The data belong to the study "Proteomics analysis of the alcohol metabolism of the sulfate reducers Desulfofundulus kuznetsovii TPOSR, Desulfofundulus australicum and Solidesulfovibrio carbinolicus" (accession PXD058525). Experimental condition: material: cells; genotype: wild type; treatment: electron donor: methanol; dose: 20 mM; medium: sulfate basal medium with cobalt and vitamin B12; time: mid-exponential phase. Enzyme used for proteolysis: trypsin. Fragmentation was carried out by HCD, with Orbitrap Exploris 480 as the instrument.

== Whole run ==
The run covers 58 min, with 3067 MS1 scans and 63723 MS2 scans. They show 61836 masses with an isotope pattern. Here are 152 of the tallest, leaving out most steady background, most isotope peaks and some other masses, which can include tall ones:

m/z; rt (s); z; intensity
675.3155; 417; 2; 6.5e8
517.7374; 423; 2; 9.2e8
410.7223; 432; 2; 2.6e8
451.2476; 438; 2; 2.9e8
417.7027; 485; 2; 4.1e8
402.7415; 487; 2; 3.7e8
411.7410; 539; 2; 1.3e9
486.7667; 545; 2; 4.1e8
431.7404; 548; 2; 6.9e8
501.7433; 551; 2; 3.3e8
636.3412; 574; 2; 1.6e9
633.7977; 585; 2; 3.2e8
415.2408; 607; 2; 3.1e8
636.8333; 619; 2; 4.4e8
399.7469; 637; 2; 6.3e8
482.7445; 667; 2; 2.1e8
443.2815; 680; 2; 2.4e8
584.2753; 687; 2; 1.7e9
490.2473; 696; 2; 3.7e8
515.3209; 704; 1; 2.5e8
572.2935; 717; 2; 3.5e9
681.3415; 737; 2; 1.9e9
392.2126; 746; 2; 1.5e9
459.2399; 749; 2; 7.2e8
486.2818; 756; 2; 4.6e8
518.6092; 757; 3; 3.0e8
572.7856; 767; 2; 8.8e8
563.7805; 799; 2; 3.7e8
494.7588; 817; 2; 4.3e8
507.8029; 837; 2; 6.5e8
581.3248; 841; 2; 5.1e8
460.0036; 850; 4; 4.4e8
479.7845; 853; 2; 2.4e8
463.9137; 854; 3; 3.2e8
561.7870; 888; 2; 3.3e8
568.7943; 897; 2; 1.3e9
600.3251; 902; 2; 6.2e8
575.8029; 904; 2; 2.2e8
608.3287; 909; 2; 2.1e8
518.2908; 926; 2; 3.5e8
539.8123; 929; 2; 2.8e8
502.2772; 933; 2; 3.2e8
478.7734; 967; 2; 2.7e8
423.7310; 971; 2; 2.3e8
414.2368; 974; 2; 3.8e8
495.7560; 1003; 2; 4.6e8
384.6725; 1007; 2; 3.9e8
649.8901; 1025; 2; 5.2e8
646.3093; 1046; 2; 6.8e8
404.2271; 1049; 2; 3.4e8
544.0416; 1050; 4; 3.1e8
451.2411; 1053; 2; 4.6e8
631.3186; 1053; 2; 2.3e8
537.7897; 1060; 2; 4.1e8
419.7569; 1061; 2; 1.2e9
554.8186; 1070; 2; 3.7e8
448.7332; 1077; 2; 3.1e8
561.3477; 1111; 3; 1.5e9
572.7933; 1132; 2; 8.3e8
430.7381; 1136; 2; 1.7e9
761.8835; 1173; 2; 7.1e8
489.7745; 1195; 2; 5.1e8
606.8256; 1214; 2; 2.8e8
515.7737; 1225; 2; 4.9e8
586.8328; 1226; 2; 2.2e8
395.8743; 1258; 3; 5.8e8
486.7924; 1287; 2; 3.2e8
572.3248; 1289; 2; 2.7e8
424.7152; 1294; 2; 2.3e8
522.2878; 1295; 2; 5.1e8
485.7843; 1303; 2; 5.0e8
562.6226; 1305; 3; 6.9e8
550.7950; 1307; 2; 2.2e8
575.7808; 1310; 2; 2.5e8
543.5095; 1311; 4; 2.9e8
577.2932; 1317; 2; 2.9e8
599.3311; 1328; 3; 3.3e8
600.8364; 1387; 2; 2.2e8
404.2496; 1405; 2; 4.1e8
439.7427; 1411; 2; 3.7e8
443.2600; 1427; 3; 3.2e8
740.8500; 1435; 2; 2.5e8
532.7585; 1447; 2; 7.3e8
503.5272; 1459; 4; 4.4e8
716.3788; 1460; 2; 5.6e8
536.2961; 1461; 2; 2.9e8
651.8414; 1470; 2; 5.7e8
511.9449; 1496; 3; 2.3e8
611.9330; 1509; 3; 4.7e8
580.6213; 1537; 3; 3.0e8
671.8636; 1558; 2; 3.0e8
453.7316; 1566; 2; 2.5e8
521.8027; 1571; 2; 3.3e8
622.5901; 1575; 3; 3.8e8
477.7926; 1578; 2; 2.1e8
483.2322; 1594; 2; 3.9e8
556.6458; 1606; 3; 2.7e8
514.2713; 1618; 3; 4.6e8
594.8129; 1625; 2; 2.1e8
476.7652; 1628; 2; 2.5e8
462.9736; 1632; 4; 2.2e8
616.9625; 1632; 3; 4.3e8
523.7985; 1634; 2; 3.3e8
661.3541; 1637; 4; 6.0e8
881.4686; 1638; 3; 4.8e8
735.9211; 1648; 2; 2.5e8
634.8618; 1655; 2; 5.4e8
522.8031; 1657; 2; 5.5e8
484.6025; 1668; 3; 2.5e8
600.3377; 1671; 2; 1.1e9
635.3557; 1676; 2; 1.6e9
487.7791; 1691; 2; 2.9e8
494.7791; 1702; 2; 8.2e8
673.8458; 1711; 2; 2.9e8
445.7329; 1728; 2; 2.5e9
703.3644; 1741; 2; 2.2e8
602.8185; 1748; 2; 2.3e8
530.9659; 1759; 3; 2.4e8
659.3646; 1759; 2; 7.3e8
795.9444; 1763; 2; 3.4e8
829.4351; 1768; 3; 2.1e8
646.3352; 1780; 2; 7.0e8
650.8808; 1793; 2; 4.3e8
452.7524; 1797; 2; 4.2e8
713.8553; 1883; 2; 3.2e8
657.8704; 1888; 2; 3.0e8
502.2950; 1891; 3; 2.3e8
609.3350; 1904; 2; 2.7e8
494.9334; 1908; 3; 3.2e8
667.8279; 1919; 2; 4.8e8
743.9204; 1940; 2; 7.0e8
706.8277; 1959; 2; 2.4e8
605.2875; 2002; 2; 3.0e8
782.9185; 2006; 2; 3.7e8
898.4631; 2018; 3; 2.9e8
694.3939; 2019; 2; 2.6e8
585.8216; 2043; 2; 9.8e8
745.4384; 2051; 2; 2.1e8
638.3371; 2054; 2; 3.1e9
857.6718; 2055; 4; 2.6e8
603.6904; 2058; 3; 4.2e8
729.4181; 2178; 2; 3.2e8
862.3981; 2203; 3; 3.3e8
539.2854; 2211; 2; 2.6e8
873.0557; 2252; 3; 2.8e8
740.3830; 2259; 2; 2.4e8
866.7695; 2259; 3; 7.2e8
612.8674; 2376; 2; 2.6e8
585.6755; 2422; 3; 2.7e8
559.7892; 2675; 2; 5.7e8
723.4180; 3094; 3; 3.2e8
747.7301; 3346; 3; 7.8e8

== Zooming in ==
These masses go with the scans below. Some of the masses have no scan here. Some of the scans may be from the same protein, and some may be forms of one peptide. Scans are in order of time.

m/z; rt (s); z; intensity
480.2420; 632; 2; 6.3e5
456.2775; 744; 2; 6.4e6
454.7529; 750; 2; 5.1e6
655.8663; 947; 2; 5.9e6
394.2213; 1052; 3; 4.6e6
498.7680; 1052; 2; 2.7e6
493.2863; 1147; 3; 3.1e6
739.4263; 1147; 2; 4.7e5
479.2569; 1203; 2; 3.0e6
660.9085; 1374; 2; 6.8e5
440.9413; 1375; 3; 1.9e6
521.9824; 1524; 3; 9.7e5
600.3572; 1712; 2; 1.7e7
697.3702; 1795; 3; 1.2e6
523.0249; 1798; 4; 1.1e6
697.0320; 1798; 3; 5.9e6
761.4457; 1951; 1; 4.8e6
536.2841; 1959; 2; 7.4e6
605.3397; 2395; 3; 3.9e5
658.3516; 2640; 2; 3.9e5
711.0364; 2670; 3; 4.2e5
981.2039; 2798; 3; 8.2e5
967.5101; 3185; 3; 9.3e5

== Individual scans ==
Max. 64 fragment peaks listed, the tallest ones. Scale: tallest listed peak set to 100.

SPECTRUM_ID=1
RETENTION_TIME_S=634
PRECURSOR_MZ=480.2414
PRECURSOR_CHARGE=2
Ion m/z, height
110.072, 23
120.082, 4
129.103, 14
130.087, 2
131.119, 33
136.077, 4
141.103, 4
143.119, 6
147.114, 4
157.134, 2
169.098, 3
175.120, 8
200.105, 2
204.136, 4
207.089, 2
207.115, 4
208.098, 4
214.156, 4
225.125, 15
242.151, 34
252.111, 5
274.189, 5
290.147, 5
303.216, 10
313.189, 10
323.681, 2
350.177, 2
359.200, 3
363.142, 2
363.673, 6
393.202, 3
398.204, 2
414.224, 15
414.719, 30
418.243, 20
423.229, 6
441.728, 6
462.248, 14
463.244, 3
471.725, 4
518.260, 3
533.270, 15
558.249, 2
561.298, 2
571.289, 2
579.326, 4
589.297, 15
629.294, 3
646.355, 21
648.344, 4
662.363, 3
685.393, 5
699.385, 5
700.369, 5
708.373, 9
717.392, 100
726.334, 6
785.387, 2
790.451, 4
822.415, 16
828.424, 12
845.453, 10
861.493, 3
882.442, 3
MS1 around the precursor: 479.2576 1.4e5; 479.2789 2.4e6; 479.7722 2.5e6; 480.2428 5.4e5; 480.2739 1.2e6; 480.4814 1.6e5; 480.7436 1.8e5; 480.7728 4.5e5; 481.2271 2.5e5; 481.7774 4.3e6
Candidate: HNEGLYAR [moderate]
Marked peaks:
mz,ion
110.072,imm H
136.077,imm Y
175.120,y1
252.111,b2
363.142,b3-H2O
471.725,prec-NH3 2+
579.326,y5
708.373,y6
822.415,y7
Another precursor seems to contribute: LQALDDRK (2+, m/z 479.77): y1 147.114, b2 242.151, y2 303.216, b3 313.189, y3 418.243, y4 533.270, y5 646.355, y6 717.392, y7 845.453

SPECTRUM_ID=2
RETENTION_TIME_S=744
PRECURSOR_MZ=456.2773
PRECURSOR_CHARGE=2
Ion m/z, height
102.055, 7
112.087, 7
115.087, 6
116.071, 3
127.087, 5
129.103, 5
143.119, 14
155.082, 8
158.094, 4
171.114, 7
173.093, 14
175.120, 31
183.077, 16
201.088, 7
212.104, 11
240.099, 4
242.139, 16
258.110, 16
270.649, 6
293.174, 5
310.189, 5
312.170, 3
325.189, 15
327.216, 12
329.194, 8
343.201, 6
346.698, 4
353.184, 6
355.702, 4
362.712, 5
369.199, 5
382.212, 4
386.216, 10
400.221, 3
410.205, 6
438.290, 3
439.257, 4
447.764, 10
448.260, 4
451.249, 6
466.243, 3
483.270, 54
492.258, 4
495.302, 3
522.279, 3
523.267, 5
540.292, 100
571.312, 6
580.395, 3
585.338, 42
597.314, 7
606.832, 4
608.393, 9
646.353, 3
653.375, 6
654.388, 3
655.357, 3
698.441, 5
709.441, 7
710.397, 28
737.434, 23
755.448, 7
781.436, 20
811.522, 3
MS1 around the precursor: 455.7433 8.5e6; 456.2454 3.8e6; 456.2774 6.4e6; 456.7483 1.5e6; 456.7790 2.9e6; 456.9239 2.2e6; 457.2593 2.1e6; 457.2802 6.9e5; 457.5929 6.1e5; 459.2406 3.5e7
Candidate: LGRPALER [weak]
Marked peaks:
mz,ion
102.055,imm E
112.087,imm R-NH3
143.119,a2
158.094,y1-NH3
171.114,b2
175.120,y1
293.174,y5 2+
310.189,b3-NH3
327.216,b3
362.712,y6-NH3 2+
400.221,y3-NH3
447.764,prec-NH3 2+
495.302,b5
580.395,a6
585.338,y5
608.393,b6
709.441,a7
737.434,b7
781.436,y7-NH3
Another precursor seems to contribute: EAGLGPGPGR (2+, m/z 455.74): b2 201.088, b3 258.110, y3 329.194, y4 386.216, y5 483.270, y6 540.292, y7 653.375, y8 710.397

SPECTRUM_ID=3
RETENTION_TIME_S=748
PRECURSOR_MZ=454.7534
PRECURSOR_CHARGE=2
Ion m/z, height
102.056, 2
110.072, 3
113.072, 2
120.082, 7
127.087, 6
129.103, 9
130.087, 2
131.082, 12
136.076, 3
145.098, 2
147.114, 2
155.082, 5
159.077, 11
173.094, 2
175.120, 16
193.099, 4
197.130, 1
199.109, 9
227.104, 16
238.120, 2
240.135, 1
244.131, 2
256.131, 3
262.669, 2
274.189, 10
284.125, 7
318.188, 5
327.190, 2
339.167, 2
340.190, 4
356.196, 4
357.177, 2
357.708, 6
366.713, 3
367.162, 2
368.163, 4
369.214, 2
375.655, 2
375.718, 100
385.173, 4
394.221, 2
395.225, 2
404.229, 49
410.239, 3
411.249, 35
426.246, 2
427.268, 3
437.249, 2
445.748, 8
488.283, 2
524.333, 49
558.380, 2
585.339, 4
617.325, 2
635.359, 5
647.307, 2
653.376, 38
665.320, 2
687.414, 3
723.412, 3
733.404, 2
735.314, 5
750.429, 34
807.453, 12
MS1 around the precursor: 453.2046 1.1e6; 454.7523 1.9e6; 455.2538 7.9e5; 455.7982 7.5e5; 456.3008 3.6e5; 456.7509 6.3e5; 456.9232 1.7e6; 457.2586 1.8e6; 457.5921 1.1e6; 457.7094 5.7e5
Candidate: TGPEIHVR [very strong]
Marked peaks:
mz,ion
102.056,imm E
110.072,imm H
127.087,internal GP-CO
131.082,a2
155.082,internal GP
159.077,b2
175.120,y1
199.109,internal PE-CO
227.104,internal PE
238.120,b3-H2O
256.131,b3
262.669,y4 2+
274.189,y2
284.125,internal GPE
318.188,y5-H2O 2+
327.190,y5 2+
340.190,internal PEI
357.177,a4
366.713,y6-H2O 2+
367.162,b4-H2O
375.718,y6 2+
385.173,b4
394.221,y3-NH3
395.225,y7-H2O 2+
404.229,y7 2+
411.249,y3
445.748,prec-H2O 2+
524.333,y4
635.359,y5-H2O
653.376,y5
733.404,y6-NH3
750.429,y6
807.453,y7

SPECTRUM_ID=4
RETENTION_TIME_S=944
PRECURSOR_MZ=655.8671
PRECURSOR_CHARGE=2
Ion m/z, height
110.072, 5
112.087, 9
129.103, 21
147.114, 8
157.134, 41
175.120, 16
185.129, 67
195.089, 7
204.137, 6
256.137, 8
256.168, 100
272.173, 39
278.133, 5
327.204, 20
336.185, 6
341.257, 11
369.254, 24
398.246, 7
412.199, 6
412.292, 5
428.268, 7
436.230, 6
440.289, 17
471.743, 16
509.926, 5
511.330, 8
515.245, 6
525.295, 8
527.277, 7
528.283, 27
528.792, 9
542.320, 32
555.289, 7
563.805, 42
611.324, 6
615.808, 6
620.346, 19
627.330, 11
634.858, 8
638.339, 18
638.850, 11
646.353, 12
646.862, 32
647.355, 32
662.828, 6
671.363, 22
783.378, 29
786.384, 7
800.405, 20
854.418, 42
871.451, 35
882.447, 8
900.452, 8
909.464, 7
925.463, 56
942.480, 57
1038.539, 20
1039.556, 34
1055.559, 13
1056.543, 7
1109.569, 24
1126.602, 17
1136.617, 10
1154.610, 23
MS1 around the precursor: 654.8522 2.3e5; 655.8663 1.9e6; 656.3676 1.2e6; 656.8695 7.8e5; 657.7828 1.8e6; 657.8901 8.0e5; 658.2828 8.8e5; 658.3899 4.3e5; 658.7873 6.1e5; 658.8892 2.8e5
Candidate: ALALAAEENRPR [very strong]
Marked peaks:
mz,ion
112.087,imm R-NH3
157.134,a2
175.120,y1
185.129,b2
256.168,b3
272.173,y2
327.204,internal ALAA
341.257,a4
369.254,b4
412.292,a5
428.268,y3
436.230,y7 2+
440.289,b5
471.743,y8 2+
511.330,b6
525.295,y4-NH3
528.283,y9 2+
542.320,y4
555.289,y10-NH3 2+
563.805,y10 2+
620.346,y11 2+
646.862,prec-H2O 2+
647.355,prec-NH3 2+
671.363,y5
783.378,y6-NH3
800.405,y6
854.418,y7-NH3
871.451,y7
925.463,y8-NH3
942.480,y8
1038.539,y9-NH3
1039.556,b10
1055.559,y9
1109.569,y10-NH3
1126.602,y10
1136.617,b11

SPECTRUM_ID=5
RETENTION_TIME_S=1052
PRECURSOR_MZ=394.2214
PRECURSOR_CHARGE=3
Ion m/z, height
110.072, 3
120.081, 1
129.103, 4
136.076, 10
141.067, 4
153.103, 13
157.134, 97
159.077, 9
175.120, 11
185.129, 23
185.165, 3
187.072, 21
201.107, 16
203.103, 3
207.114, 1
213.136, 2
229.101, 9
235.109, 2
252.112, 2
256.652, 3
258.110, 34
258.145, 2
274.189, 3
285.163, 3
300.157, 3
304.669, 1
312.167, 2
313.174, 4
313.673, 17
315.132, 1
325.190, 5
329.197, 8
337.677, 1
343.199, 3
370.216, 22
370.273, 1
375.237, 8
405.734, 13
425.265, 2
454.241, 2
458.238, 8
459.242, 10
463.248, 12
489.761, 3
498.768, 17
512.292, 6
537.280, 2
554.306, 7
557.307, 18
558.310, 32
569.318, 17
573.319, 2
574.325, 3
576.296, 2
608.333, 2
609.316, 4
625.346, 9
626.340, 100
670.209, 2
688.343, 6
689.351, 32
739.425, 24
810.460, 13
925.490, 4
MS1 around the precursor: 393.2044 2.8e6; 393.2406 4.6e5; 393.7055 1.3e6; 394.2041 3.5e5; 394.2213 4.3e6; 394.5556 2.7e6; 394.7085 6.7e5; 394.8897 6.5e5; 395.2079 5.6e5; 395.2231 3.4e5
Candidate: AIADALGGHTVR [very strong]
Marked peaks:
mz,ion
110.072,imm H
157.134,a2
159.077,internal AD-CO
175.120,y1
185.129,b2
187.072,internal AD
252.112,internal GGH
256.652,y4 2+
258.110,internal ADA
274.189,y2
285.163,y5 2+
300.157,internal IAD
304.669,y6-H2O 2+
313.673,y6 2+
370.216,y7 2+
375.237,y3
405.734,y8 2+
454.241,b10 2+
463.248,y9 2+
489.761,y10-H2O 2+
498.768,y10 2+
512.292,y4
569.318,y5
608.333,y6-H2O
609.316,y6-NH3
626.340,y6
739.425,y7
810.460,y8
925.490,y9

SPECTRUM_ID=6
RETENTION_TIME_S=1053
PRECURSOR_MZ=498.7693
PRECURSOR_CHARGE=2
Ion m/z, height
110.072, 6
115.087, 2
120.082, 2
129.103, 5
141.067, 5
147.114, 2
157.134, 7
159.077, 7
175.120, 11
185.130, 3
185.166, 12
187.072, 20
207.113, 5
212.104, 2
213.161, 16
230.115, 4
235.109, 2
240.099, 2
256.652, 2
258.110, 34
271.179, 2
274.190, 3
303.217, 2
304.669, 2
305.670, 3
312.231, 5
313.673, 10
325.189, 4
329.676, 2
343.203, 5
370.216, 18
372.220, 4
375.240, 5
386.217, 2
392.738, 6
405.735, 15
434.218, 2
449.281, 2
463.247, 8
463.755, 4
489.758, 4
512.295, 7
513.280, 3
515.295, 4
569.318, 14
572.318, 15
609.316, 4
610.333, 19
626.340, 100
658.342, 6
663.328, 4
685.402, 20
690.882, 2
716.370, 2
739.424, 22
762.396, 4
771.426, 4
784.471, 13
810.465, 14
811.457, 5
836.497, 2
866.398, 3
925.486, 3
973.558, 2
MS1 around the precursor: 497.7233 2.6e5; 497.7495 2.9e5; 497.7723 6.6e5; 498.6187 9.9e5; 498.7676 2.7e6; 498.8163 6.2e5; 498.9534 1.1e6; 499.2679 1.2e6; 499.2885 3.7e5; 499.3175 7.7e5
Against scan 5, this peptide measures about 184.12 Da lighter. The two peak together, so the shorter may have broken off the longer in the ion source. Recurring here: scan 5's y6, y6 2+, y7, y7 2+, y8, y8 2+, y9 and y9 2+.
Candidate: ADALGGHTVR [very strong]
Marked peaks:
mz,ion
110.072,imm H
157.134,internal AL-CO
159.077,a2
175.120,y1
185.130,internal AL
187.072,b2
230.115,a3
240.099,b3-H2O
258.110,b3
274.190,y2
304.669,y6-H2O 2+
313.673,y6 2+
370.216,y7 2+
375.240,y3
405.735,y8 2+
463.247,y9 2+
489.758,prec-H2O 2+
512.295,y4
569.318,y5
609.316,y6-NH3
626.340,y6
739.424,y7
810.465,y8
925.486,y9

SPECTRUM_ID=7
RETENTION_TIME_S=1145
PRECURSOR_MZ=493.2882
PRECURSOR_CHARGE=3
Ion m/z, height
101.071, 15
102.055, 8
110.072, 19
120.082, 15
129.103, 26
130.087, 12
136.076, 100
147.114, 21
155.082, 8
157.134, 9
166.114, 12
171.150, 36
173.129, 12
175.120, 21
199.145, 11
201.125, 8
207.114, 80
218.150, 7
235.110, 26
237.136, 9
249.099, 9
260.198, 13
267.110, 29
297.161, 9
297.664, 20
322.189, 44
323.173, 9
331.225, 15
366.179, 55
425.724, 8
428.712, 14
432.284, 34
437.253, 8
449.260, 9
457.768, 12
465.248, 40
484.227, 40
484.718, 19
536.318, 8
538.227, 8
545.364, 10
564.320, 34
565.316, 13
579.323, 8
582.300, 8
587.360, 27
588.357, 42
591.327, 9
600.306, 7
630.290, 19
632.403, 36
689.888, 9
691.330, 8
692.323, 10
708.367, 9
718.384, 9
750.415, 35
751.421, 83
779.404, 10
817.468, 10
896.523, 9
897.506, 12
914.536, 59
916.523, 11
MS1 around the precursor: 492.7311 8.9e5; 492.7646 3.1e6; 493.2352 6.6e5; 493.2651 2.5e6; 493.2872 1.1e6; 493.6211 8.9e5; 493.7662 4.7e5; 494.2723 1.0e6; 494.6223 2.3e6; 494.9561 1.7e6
Candidate: VVEHVPGQSITAIK [very strong]
Marked peaks:
mz,ion
101.071,imm Q
102.055,imm E
110.072,imm H
129.103,y1-H2O
130.087,y1-NH3
147.114,y1
171.150,a2
199.145,b2
260.198,y2
366.179,internal VEH
432.284,y4
437.253,a4
449.260,y9-NH3 2+
457.768,y9 2+
465.248,b4
536.318,a5
545.364,y5
564.320,b5
632.403,y6
689.888,y13 2+
718.384,b7
817.468,y8
896.523,y9-H2O
897.506,y9-NH3
914.536,y9

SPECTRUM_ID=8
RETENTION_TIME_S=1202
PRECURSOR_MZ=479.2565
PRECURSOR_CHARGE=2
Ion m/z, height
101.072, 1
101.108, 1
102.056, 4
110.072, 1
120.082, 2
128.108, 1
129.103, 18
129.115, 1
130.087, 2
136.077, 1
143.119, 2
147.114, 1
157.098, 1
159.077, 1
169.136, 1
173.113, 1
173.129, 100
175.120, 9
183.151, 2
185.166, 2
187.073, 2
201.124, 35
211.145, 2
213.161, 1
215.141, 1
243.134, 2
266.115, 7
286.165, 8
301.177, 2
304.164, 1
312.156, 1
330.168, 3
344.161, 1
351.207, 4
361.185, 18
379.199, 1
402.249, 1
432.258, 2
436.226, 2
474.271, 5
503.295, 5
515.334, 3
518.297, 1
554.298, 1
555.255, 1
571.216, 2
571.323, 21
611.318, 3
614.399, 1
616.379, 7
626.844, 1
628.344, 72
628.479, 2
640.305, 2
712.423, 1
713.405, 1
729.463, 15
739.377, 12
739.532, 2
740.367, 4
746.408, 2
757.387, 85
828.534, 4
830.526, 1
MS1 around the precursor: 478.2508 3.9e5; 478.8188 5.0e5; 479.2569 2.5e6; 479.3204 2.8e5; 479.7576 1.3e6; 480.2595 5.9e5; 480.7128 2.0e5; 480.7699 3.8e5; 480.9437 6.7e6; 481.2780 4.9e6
Candidate: SLEGPLGER [very strong]
Marked peaks:
mz,ion
102.056,imm E
129.115,imm R
159.077,internal EG-CO
173.129,a2
175.120,y1
183.151,internal PL-CO
187.073,internal EG
201.124,b2
211.145,internal PL
215.141,internal LE-CO
243.134,internal LE
286.165,y5 2+
304.164,y2
312.156,b3-H2O
330.168,b3
344.161,y3-NH3
361.185,y3
379.199,y7 2+
474.271,y4
554.298,y5-NH3
571.323,y5
611.318,y6-NH3
628.344,y6
739.377,y7-H2O
740.367,y7-NH3
757.387,y7
Another precursor seems to contribute: KVLLAGLSR (2+, m/z 478.82): y4 432.258, y5 503.295, y6 616.379, y7 729.463, y8 828.534

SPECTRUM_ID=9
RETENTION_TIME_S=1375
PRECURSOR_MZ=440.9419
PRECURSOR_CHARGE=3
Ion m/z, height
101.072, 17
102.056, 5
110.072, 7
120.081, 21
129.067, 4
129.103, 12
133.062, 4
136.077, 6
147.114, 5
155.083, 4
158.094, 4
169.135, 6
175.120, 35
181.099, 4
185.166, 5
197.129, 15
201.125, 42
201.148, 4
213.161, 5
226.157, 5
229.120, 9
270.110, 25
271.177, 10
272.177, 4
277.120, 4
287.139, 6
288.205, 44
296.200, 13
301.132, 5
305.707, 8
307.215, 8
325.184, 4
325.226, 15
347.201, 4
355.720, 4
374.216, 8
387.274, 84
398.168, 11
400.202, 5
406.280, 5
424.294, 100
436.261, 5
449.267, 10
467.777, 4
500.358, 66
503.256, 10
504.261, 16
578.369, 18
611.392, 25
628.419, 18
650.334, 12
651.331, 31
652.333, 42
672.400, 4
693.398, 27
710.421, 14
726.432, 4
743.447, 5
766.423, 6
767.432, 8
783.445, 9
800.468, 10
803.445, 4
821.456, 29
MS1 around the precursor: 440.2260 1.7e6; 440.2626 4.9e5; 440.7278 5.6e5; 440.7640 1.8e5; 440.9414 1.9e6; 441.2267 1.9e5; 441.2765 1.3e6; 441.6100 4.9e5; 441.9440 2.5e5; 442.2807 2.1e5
Candidate: KPVVPGDQLVLR [very strong]
Marked peaks:
mz,ion
101.072,imm Q
155.083,internal PG
158.094,y1-NH3
169.135,internal PV-CO
175.120,y1
185.166,internal LV-CO
197.129,internal PV
213.161,internal LV
226.157,b2
270.110,internal PGD
271.177,y2-NH3
288.205,y2
296.200,internal PVV
307.215,b3-H2O
325.226,b3
347.201,b7 2+
387.274,y3
398.168,internal PGDQ
406.280,b4-H2O
424.294,b4
449.267,y8 2+
467.777,b9 2+
500.358,y4
578.369,b6
611.392,y5-NH3
628.419,y5
693.398,b7
743.447,y6
783.445,y7-NH3
800.468,y7
803.445,b8-H2O
821.456,b8

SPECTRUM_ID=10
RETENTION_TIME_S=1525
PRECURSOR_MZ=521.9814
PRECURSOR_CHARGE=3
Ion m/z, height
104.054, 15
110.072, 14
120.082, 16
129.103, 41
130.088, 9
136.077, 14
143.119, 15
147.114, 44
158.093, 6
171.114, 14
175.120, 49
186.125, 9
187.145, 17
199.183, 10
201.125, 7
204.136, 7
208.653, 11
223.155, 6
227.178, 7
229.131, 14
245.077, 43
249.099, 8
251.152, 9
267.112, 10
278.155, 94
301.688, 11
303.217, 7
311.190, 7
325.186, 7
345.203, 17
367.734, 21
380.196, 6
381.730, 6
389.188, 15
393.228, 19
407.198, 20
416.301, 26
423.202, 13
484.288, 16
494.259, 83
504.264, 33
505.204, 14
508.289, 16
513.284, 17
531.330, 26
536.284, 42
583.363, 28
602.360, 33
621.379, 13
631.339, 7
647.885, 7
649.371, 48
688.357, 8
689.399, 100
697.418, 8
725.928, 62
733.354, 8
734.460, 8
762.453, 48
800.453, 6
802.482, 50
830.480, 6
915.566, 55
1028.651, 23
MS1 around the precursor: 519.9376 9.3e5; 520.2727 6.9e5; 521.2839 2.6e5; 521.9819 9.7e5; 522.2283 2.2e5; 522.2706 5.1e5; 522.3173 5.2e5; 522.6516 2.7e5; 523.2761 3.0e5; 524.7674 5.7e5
Candidate: LGVEHIIISADIKR [very strong]
Marked peaks:
mz,ion
110.072,imm H
143.119,a2
158.093,y1-NH3
171.114,b2
175.120,y1
199.183,internal II-CO
201.125,internal IS
208.653,y3 2+
223.155,internal HI-CO
227.178,internal II
249.099,internal EH-H2O
251.152,internal HI
267.112,internal EH
301.688,y5 2+
303.217,y2
325.186,b6 2+
345.203,y6 2+
380.196,internal EHI
381.730,b7 2+
393.228,y7-NH3 2+
416.301,y3
423.202,internal GVEH
484.288,y13 3+
508.289,a5
531.330,y4
536.284,b5
583.363,y10 2+
602.360,y5
621.379,a6
647.885,y11 2+
649.371,b6
689.399,y6
697.418,y12 2+
725.928,y13 2+
734.460,a7
762.453,b7
802.482,y7
915.566,y8
1028.651,y9

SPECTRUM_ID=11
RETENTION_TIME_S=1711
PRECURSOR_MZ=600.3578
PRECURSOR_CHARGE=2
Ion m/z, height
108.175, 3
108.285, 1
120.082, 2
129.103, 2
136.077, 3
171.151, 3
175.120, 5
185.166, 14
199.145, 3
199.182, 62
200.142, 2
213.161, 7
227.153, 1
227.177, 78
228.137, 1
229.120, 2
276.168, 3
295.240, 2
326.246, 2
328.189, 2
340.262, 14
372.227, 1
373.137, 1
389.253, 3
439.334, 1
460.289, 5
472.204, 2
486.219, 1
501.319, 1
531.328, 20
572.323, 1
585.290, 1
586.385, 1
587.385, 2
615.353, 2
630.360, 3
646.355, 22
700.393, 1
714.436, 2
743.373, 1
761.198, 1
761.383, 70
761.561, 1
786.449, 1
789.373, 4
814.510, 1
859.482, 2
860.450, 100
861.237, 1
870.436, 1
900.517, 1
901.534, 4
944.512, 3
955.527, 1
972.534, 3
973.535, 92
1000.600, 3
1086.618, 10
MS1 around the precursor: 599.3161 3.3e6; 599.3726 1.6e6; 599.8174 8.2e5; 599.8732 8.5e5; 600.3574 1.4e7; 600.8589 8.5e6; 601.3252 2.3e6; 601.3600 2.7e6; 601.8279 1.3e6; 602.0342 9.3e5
Candidate: ILIVDDAAITR [very strong]
Marked peaks:
mz,ion
175.120,y1
185.166,internal IV-CO
199.182,a2
213.161,internal IV
227.177,b2
276.168,y2
326.246,internal LIV
328.189,internal IVD
340.262,b3
372.227,y3-NH3
373.137,internal DDAA
389.253,y3
439.334,b4
460.289,y4
531.328,y5
646.355,y6
743.373,y7-H2O
761.383,y7
860.450,y8
955.527,y9-H2O
973.535,y9
1086.618,y10

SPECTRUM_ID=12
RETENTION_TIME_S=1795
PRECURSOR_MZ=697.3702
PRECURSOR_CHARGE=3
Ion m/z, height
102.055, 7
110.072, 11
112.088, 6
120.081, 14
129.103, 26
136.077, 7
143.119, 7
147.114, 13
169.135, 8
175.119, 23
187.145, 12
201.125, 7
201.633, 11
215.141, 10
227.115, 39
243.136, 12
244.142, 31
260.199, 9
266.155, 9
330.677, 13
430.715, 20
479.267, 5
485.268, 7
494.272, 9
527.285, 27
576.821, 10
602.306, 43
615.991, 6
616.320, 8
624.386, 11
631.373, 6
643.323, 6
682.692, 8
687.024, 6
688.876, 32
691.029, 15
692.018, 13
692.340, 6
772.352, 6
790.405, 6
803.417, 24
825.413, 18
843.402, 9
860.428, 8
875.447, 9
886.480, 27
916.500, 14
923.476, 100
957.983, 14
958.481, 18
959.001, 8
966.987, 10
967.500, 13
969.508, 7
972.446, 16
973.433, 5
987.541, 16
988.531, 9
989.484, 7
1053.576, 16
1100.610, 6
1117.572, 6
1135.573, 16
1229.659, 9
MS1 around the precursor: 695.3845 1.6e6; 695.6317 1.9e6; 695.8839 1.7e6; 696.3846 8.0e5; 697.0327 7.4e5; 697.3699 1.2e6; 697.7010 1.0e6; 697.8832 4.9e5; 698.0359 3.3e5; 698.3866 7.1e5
Candidate: SRPVALFDTIEAEEEARR as its M+1 isotope [very strong]
Marked peaks:
mz,ion
102.055,imm E
112.088,imm R-NH3
120.081,imm F
175.119,y1
187.145,internal TI-CO
201.633,y3 2+
215.141,internal TI
227.115,b2-NH3
243.136,internal IE
244.142,b2
266.155,y4 2+
330.677,y5 2+
430.715,y7 2+
485.268,b9-H2O 2+
494.272,b9 2+
602.306,y10 2+
624.386,b6
643.323,y5-NH3
691.029,prec-H2O 3+
772.352,y6-NH3
825.413,y14 2+
843.402,y7-NH3
860.428,y7
886.480,b8
923.476,y16 2+
957.983,b17 2+
958.481,b17 2+ 13C
969.508,b9-H2O
972.446,y8-NH3
987.541,b9
989.484,y8
1100.610,b10
1229.659,b11

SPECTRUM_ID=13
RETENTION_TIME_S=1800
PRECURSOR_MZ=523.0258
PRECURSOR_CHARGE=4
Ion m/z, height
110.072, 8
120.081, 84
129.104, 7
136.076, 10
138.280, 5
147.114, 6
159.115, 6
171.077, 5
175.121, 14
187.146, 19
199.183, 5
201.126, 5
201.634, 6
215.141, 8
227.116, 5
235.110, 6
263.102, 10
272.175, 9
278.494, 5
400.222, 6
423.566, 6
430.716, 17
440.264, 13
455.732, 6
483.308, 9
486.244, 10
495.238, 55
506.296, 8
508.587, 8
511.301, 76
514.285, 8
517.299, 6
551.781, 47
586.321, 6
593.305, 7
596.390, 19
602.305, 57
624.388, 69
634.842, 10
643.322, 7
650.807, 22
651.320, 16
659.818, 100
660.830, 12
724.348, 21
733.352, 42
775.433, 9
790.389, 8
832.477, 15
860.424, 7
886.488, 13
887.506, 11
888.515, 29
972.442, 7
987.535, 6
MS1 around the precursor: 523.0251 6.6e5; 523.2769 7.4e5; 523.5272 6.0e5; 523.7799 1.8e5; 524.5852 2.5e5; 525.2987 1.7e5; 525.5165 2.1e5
Candidate: SRPVALFDTIEAEEEARR [very strong]
Marked peaks:
mz,ion
120.081,imm F
175.121,y1
187.146,internal TI-CO
201.634,y3 2+
215.141,internal TI
227.116,b2-NH3
235.110,internal FD-CO
263.102,internal FD
430.716,y7 2+
440.264,b4
483.308,a5
495.238,y8 2+
511.301,b5
551.781,y9 2+
593.305,y10-H2O 2+
596.390,a6
602.305,y10 2+
624.388,b6
643.322,y5-NH3
650.807,y11-H2O 2+
659.818,y11 2+
724.348,y12-H2O 2+
733.352,y12 2+
860.424,y7
886.488,b8
972.442,y8-NH3
987.535,b9

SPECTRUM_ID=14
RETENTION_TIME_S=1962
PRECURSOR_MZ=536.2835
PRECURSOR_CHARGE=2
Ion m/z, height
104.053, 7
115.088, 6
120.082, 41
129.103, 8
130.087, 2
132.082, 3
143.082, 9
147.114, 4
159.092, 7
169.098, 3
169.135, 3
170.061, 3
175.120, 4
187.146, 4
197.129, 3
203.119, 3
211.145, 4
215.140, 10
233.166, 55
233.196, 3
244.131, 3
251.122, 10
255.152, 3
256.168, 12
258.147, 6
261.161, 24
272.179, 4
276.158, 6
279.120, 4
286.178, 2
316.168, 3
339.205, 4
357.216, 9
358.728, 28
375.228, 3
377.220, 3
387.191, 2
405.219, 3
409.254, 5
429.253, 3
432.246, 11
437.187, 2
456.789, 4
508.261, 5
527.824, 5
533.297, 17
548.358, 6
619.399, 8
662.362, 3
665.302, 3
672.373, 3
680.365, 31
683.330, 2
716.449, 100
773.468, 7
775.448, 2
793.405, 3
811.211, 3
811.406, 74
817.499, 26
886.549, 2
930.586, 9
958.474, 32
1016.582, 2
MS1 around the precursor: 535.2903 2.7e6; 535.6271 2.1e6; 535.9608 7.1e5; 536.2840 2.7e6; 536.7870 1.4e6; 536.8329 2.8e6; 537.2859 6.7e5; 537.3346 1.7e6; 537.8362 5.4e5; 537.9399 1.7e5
Candidate: IFMFTGVEK [very strong]
Marked peaks:
mz,ion
104.053,imm M
120.082,imm F
129.103,y1-H2O
130.087,y1-NH3
147.114,y1
233.166,a2
251.122,internal FM-CO
258.147,y2-H2O
261.161,b2
276.158,y2
279.120,internal FM
357.216,y3-H2O
375.228,y3
387.191,internal TGVE
405.219,internal FTGV
432.246,y4
437.187,internal MFTG
533.297,y5
662.362,y6-H2O
680.365,y6
793.405,y7-H2O
811.406,y7
958.474,y8
Another precursor seems to contribute: AALTPAFIIR (2+, m/z 536.83): b2 143.082, y1 175.120, b3 256.168, y4 548.358, y5 619.399, b7 672.373, y6 716.449, y7 817.499, y8 930.586

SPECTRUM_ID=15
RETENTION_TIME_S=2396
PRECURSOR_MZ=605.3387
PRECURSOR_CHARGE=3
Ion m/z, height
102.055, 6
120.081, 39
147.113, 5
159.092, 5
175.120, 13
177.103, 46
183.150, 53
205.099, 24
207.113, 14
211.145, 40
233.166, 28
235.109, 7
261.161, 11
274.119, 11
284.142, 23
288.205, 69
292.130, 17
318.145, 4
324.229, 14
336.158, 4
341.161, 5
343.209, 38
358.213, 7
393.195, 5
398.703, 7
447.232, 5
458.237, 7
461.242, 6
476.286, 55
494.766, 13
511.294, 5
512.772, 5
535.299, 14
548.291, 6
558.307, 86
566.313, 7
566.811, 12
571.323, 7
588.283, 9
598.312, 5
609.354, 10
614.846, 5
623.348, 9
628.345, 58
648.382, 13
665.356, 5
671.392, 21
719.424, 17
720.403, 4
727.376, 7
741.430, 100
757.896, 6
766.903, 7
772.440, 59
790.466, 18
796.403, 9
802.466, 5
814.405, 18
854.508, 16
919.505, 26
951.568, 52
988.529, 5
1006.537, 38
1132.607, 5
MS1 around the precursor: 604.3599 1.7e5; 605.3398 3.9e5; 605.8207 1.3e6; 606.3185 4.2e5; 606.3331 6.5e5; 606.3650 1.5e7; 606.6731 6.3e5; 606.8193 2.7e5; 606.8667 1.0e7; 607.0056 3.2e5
Candidate: QRAELESPLAAIVNFR [strong]
Marked peaks:
mz,ion
102.055,imm E
120.081,imm F
175.120,y1
398.703,b7-H2O 2+
447.232,b8-H2O 2+
512.772,b9 2+
535.299,y4
548.291,b10 2+
648.382,y5
719.424,y6
727.376,b6
790.466,y7
796.403,b7-H2O
814.405,b7
1006.537,b9-H2O
Another precursor seems to contribute: GFSFTIPAGWK (2+, m/z 605.82): y1 147.113, b2 205.099, b3 292.130, y5 558.307, y6 671.392, y7 772.440, y8 919.505

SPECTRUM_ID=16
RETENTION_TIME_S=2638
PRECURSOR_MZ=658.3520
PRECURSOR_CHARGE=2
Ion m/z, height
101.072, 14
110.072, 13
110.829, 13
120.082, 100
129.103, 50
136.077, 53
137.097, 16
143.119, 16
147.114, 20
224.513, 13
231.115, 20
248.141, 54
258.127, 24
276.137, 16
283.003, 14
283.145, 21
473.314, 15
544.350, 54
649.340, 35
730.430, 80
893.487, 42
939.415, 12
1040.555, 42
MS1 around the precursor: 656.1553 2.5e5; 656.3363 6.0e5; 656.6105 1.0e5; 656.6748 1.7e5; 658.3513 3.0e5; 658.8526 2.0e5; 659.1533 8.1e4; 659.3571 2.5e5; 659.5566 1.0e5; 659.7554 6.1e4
Candidate: QFFYWANVLK [very strong]
Marked peaks:
mz,ion
101.072,a1
120.082,imm F
129.103,y1-H2O
136.077,imm Y
147.114,y1
248.141,a2
258.127,b2-H2O
276.137,b2
473.314,y4
544.350,y5
649.340,prec-H2O 2+
730.430,y6
893.487,y7
939.415,b7-H2O
1040.555,y8

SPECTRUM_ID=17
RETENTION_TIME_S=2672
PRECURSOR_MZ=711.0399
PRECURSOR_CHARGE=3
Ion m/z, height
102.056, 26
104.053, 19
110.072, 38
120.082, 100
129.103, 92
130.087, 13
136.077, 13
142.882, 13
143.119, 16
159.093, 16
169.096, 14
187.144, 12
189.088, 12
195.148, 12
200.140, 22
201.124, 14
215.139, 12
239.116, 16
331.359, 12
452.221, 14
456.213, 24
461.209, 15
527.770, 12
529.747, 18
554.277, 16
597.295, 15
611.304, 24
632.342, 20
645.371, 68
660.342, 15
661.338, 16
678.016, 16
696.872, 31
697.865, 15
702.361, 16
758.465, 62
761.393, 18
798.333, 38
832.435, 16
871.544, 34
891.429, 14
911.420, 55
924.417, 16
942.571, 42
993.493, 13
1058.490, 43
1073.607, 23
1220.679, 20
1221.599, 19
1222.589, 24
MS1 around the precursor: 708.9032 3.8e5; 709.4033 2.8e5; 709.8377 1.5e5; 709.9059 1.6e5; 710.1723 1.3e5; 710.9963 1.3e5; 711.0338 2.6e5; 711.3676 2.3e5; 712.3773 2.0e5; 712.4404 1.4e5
Candidate: HTDVDTELFMALLGDRLGK [strong]
Marked peaks:
mz,ion
102.056,imm E
104.053,imm M
110.072,imm H
120.082,imm F
129.103,y1-H2O
130.087,y1-NH3
239.116,b2
456.213,b8 2+
529.747,b9 2+
645.371,y6
758.465,y7
798.333,b7
871.544,y8
911.420,b8
942.571,y9
1058.490,b9
1220.679,y11

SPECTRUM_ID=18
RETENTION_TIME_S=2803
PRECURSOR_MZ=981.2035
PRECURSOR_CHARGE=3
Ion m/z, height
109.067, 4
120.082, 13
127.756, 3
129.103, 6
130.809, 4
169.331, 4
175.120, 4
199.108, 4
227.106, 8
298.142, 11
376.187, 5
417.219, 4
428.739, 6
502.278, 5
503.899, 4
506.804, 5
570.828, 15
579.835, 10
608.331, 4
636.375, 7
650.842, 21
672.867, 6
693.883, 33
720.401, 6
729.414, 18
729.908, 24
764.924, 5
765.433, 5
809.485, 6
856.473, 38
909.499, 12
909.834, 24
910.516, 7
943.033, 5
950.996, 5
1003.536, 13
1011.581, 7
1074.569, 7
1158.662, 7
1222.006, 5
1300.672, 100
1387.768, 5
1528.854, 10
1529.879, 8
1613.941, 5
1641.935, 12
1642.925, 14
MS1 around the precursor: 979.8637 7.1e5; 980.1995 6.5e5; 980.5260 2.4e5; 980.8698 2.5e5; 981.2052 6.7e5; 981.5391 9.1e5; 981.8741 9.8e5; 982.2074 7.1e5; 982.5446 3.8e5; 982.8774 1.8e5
Candidate: LLTRPEVTTFLDAAIPEAFPQAQGSLR [strong]
Marked peaks:
mz,ion
120.082,imm F
175.120,y1
199.108,internal PE-CO
227.106,internal PE
298.142,internal PEA
376.187,internal FLD
428.739,y8 2+
502.278,y9 2+
570.828,b10-H2O 2+
579.835,b10 2+
636.375,b11 2+
650.842,y12 2+
693.883,b12 2+
720.401,b13-H2O 2+
729.414,b13 2+
764.924,b14 2+
809.485,b7
856.473,y8
1003.536,y9
1011.581,b9
1074.569,y10
1158.662,b10
1300.672,y12
1528.854,b14
1613.941,a15
1641.935,b15
1642.925,b15 13C

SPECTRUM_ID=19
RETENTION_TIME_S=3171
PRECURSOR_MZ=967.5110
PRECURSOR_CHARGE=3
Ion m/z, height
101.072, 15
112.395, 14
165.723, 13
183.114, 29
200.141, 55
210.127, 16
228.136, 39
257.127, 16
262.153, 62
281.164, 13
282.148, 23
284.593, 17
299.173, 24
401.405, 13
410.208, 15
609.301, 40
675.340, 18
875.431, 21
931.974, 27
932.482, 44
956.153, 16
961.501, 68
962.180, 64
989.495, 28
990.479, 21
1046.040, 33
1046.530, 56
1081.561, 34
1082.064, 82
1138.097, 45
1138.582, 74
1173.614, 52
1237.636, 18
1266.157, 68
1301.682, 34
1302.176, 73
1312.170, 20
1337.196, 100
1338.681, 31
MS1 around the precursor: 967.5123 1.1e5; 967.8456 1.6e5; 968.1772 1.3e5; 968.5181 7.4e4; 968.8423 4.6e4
Candidate: QVAAGQALALDLASLEPTWFGLDRDSR [very strong]
Marked peaks:
mz,ion
101.072,a1
200.141,a2
210.127,b2-H2O
228.136,b2
257.127,internal AGQ
262.153,y2
281.164,b3-H2O
282.148,b3-NH3
299.173,b3
410.208,b5-NH3
609.301,b7-NH3
675.340,y11 2+
875.431,y15 2+
931.974,y16 2+
932.482,y16 2+ 13C
961.501,prec-H2O 3+
989.495,y17 2+
1046.040,y18 2+
1081.561,y19 2+
1082.064,y19 2+ 13C
1138.097,y20 2+
1173.614,y21 2+
1237.636,y22 2+
1266.157,y23 2+
1301.682,y24 2+
1302.176,y24 2+ 13C
1337.196,y25 2+

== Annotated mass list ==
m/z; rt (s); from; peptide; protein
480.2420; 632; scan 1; HNEGLYAR (uncertain); Aminopeptidase P family protein (A0A4P6HK56), if the peptide is right
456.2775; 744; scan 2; LGRPALER (uncertain); Glutamine amidotransferase type-2 domain-containing protein (A0A4P6HRS6), if the peptide is right
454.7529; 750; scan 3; TGPEIHVR; Glutamine amidotransferase type-2 domain-containing protein (A0A4P6HRS6)
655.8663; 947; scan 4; ALALAAEENRPR; Glutamine amidotransferase type-2 domain-containing protein (A0A4P6HRS6)
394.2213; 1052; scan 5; AIADALGGHTVR; Glutamine amidotransferase type-2 domain-containing protein (A0A4P6HRS6)
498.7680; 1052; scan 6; ADALGGHTVR; Glutamine amidotransferase type-2 domain-containing protein (A0A4P6HRS6)
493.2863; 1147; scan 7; VVEHVPGQSITAIK; fabZ
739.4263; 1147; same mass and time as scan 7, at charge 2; VVEHVPGQSITAIK; fabZ
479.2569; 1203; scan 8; SLEGPLGER; fabZ
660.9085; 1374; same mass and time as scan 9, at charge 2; KPVVPGDQLVLR; fabZ
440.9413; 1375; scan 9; KPVVPGDQLVLR; fabZ
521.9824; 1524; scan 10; LGVEHIIISADIKR; Glutamine amidotransferase type-2 domain-containing protein (A0A4P6HRS6)
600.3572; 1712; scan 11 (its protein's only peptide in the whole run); ILIVDDAAITR; Response regulator (A0A4P6HSA7) (rests on one peptide)
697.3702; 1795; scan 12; SRPVALFDTIEAEEEARR as its M+1 isotope; Glutamine amidotransferase type-2 domain-containing protein (A0A4P6HRS6)
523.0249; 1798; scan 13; SRPVALFDTIEAEEEARR; Glutamine amidotransferase type-2 domain-containing protein (A0A4P6HRS6)
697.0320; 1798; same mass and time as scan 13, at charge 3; SRPVALFDTIEAEEEARR; Glutamine amidotransferase type-2 domain-containing protein (A0A4P6HRS6)
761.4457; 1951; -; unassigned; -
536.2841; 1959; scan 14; IFMFTGVEK; fabZ
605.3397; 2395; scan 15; QRAELESPLAAIVNFR; Aminopeptidase P family protein (A0A4P6HK56)
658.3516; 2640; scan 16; QFFYWANVLK; Glutamine amidotransferase type-2 domain-containing protein (A0A4P6HRS6)
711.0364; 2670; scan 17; HTDVDTELFMALLGDRLGK; Glutamine amidotransferase type-2 domain-containing protein (A0A4P6HRS6)
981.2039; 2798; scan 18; LLTRPEVTTFLDAAIPEAFPQAQGSLR; Glutamine amidotransferase type-2 domain-containing protein (A0A4P6HRS6)
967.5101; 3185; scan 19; QVAAGQALALDLASLEPTWFGLDRDSR; Glutamine amidotransferase type-2 domain-containing protein (A0A4P6HRS6)

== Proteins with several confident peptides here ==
- Scans 3, 4, 5, 6, 10, 12, 13, 16, 17, 18 and 19: 10 peptides of Glutamine amidotransferase type-2 domain-containing protein (C3Y92_20010, A0A4P6HRS6, Solidesulfovibrio carbinolicus). These scans cover residues 61-87, 139-157, 225-289, 396-409, 439-448 and 606-617 of its 654 residues. Scan 2 may belong here too.
- Scans 7, 8, 9 and 14: 4 peptides of 3-hydroxyacyl-[acyl-carrier-protein] dehydratase FabZ (fabZ, A0A4P6HGV6, Solidesulfovibrio carbinolicus). These scans cover residues 30-43, 82-99 and 104-115 of its 155 residues.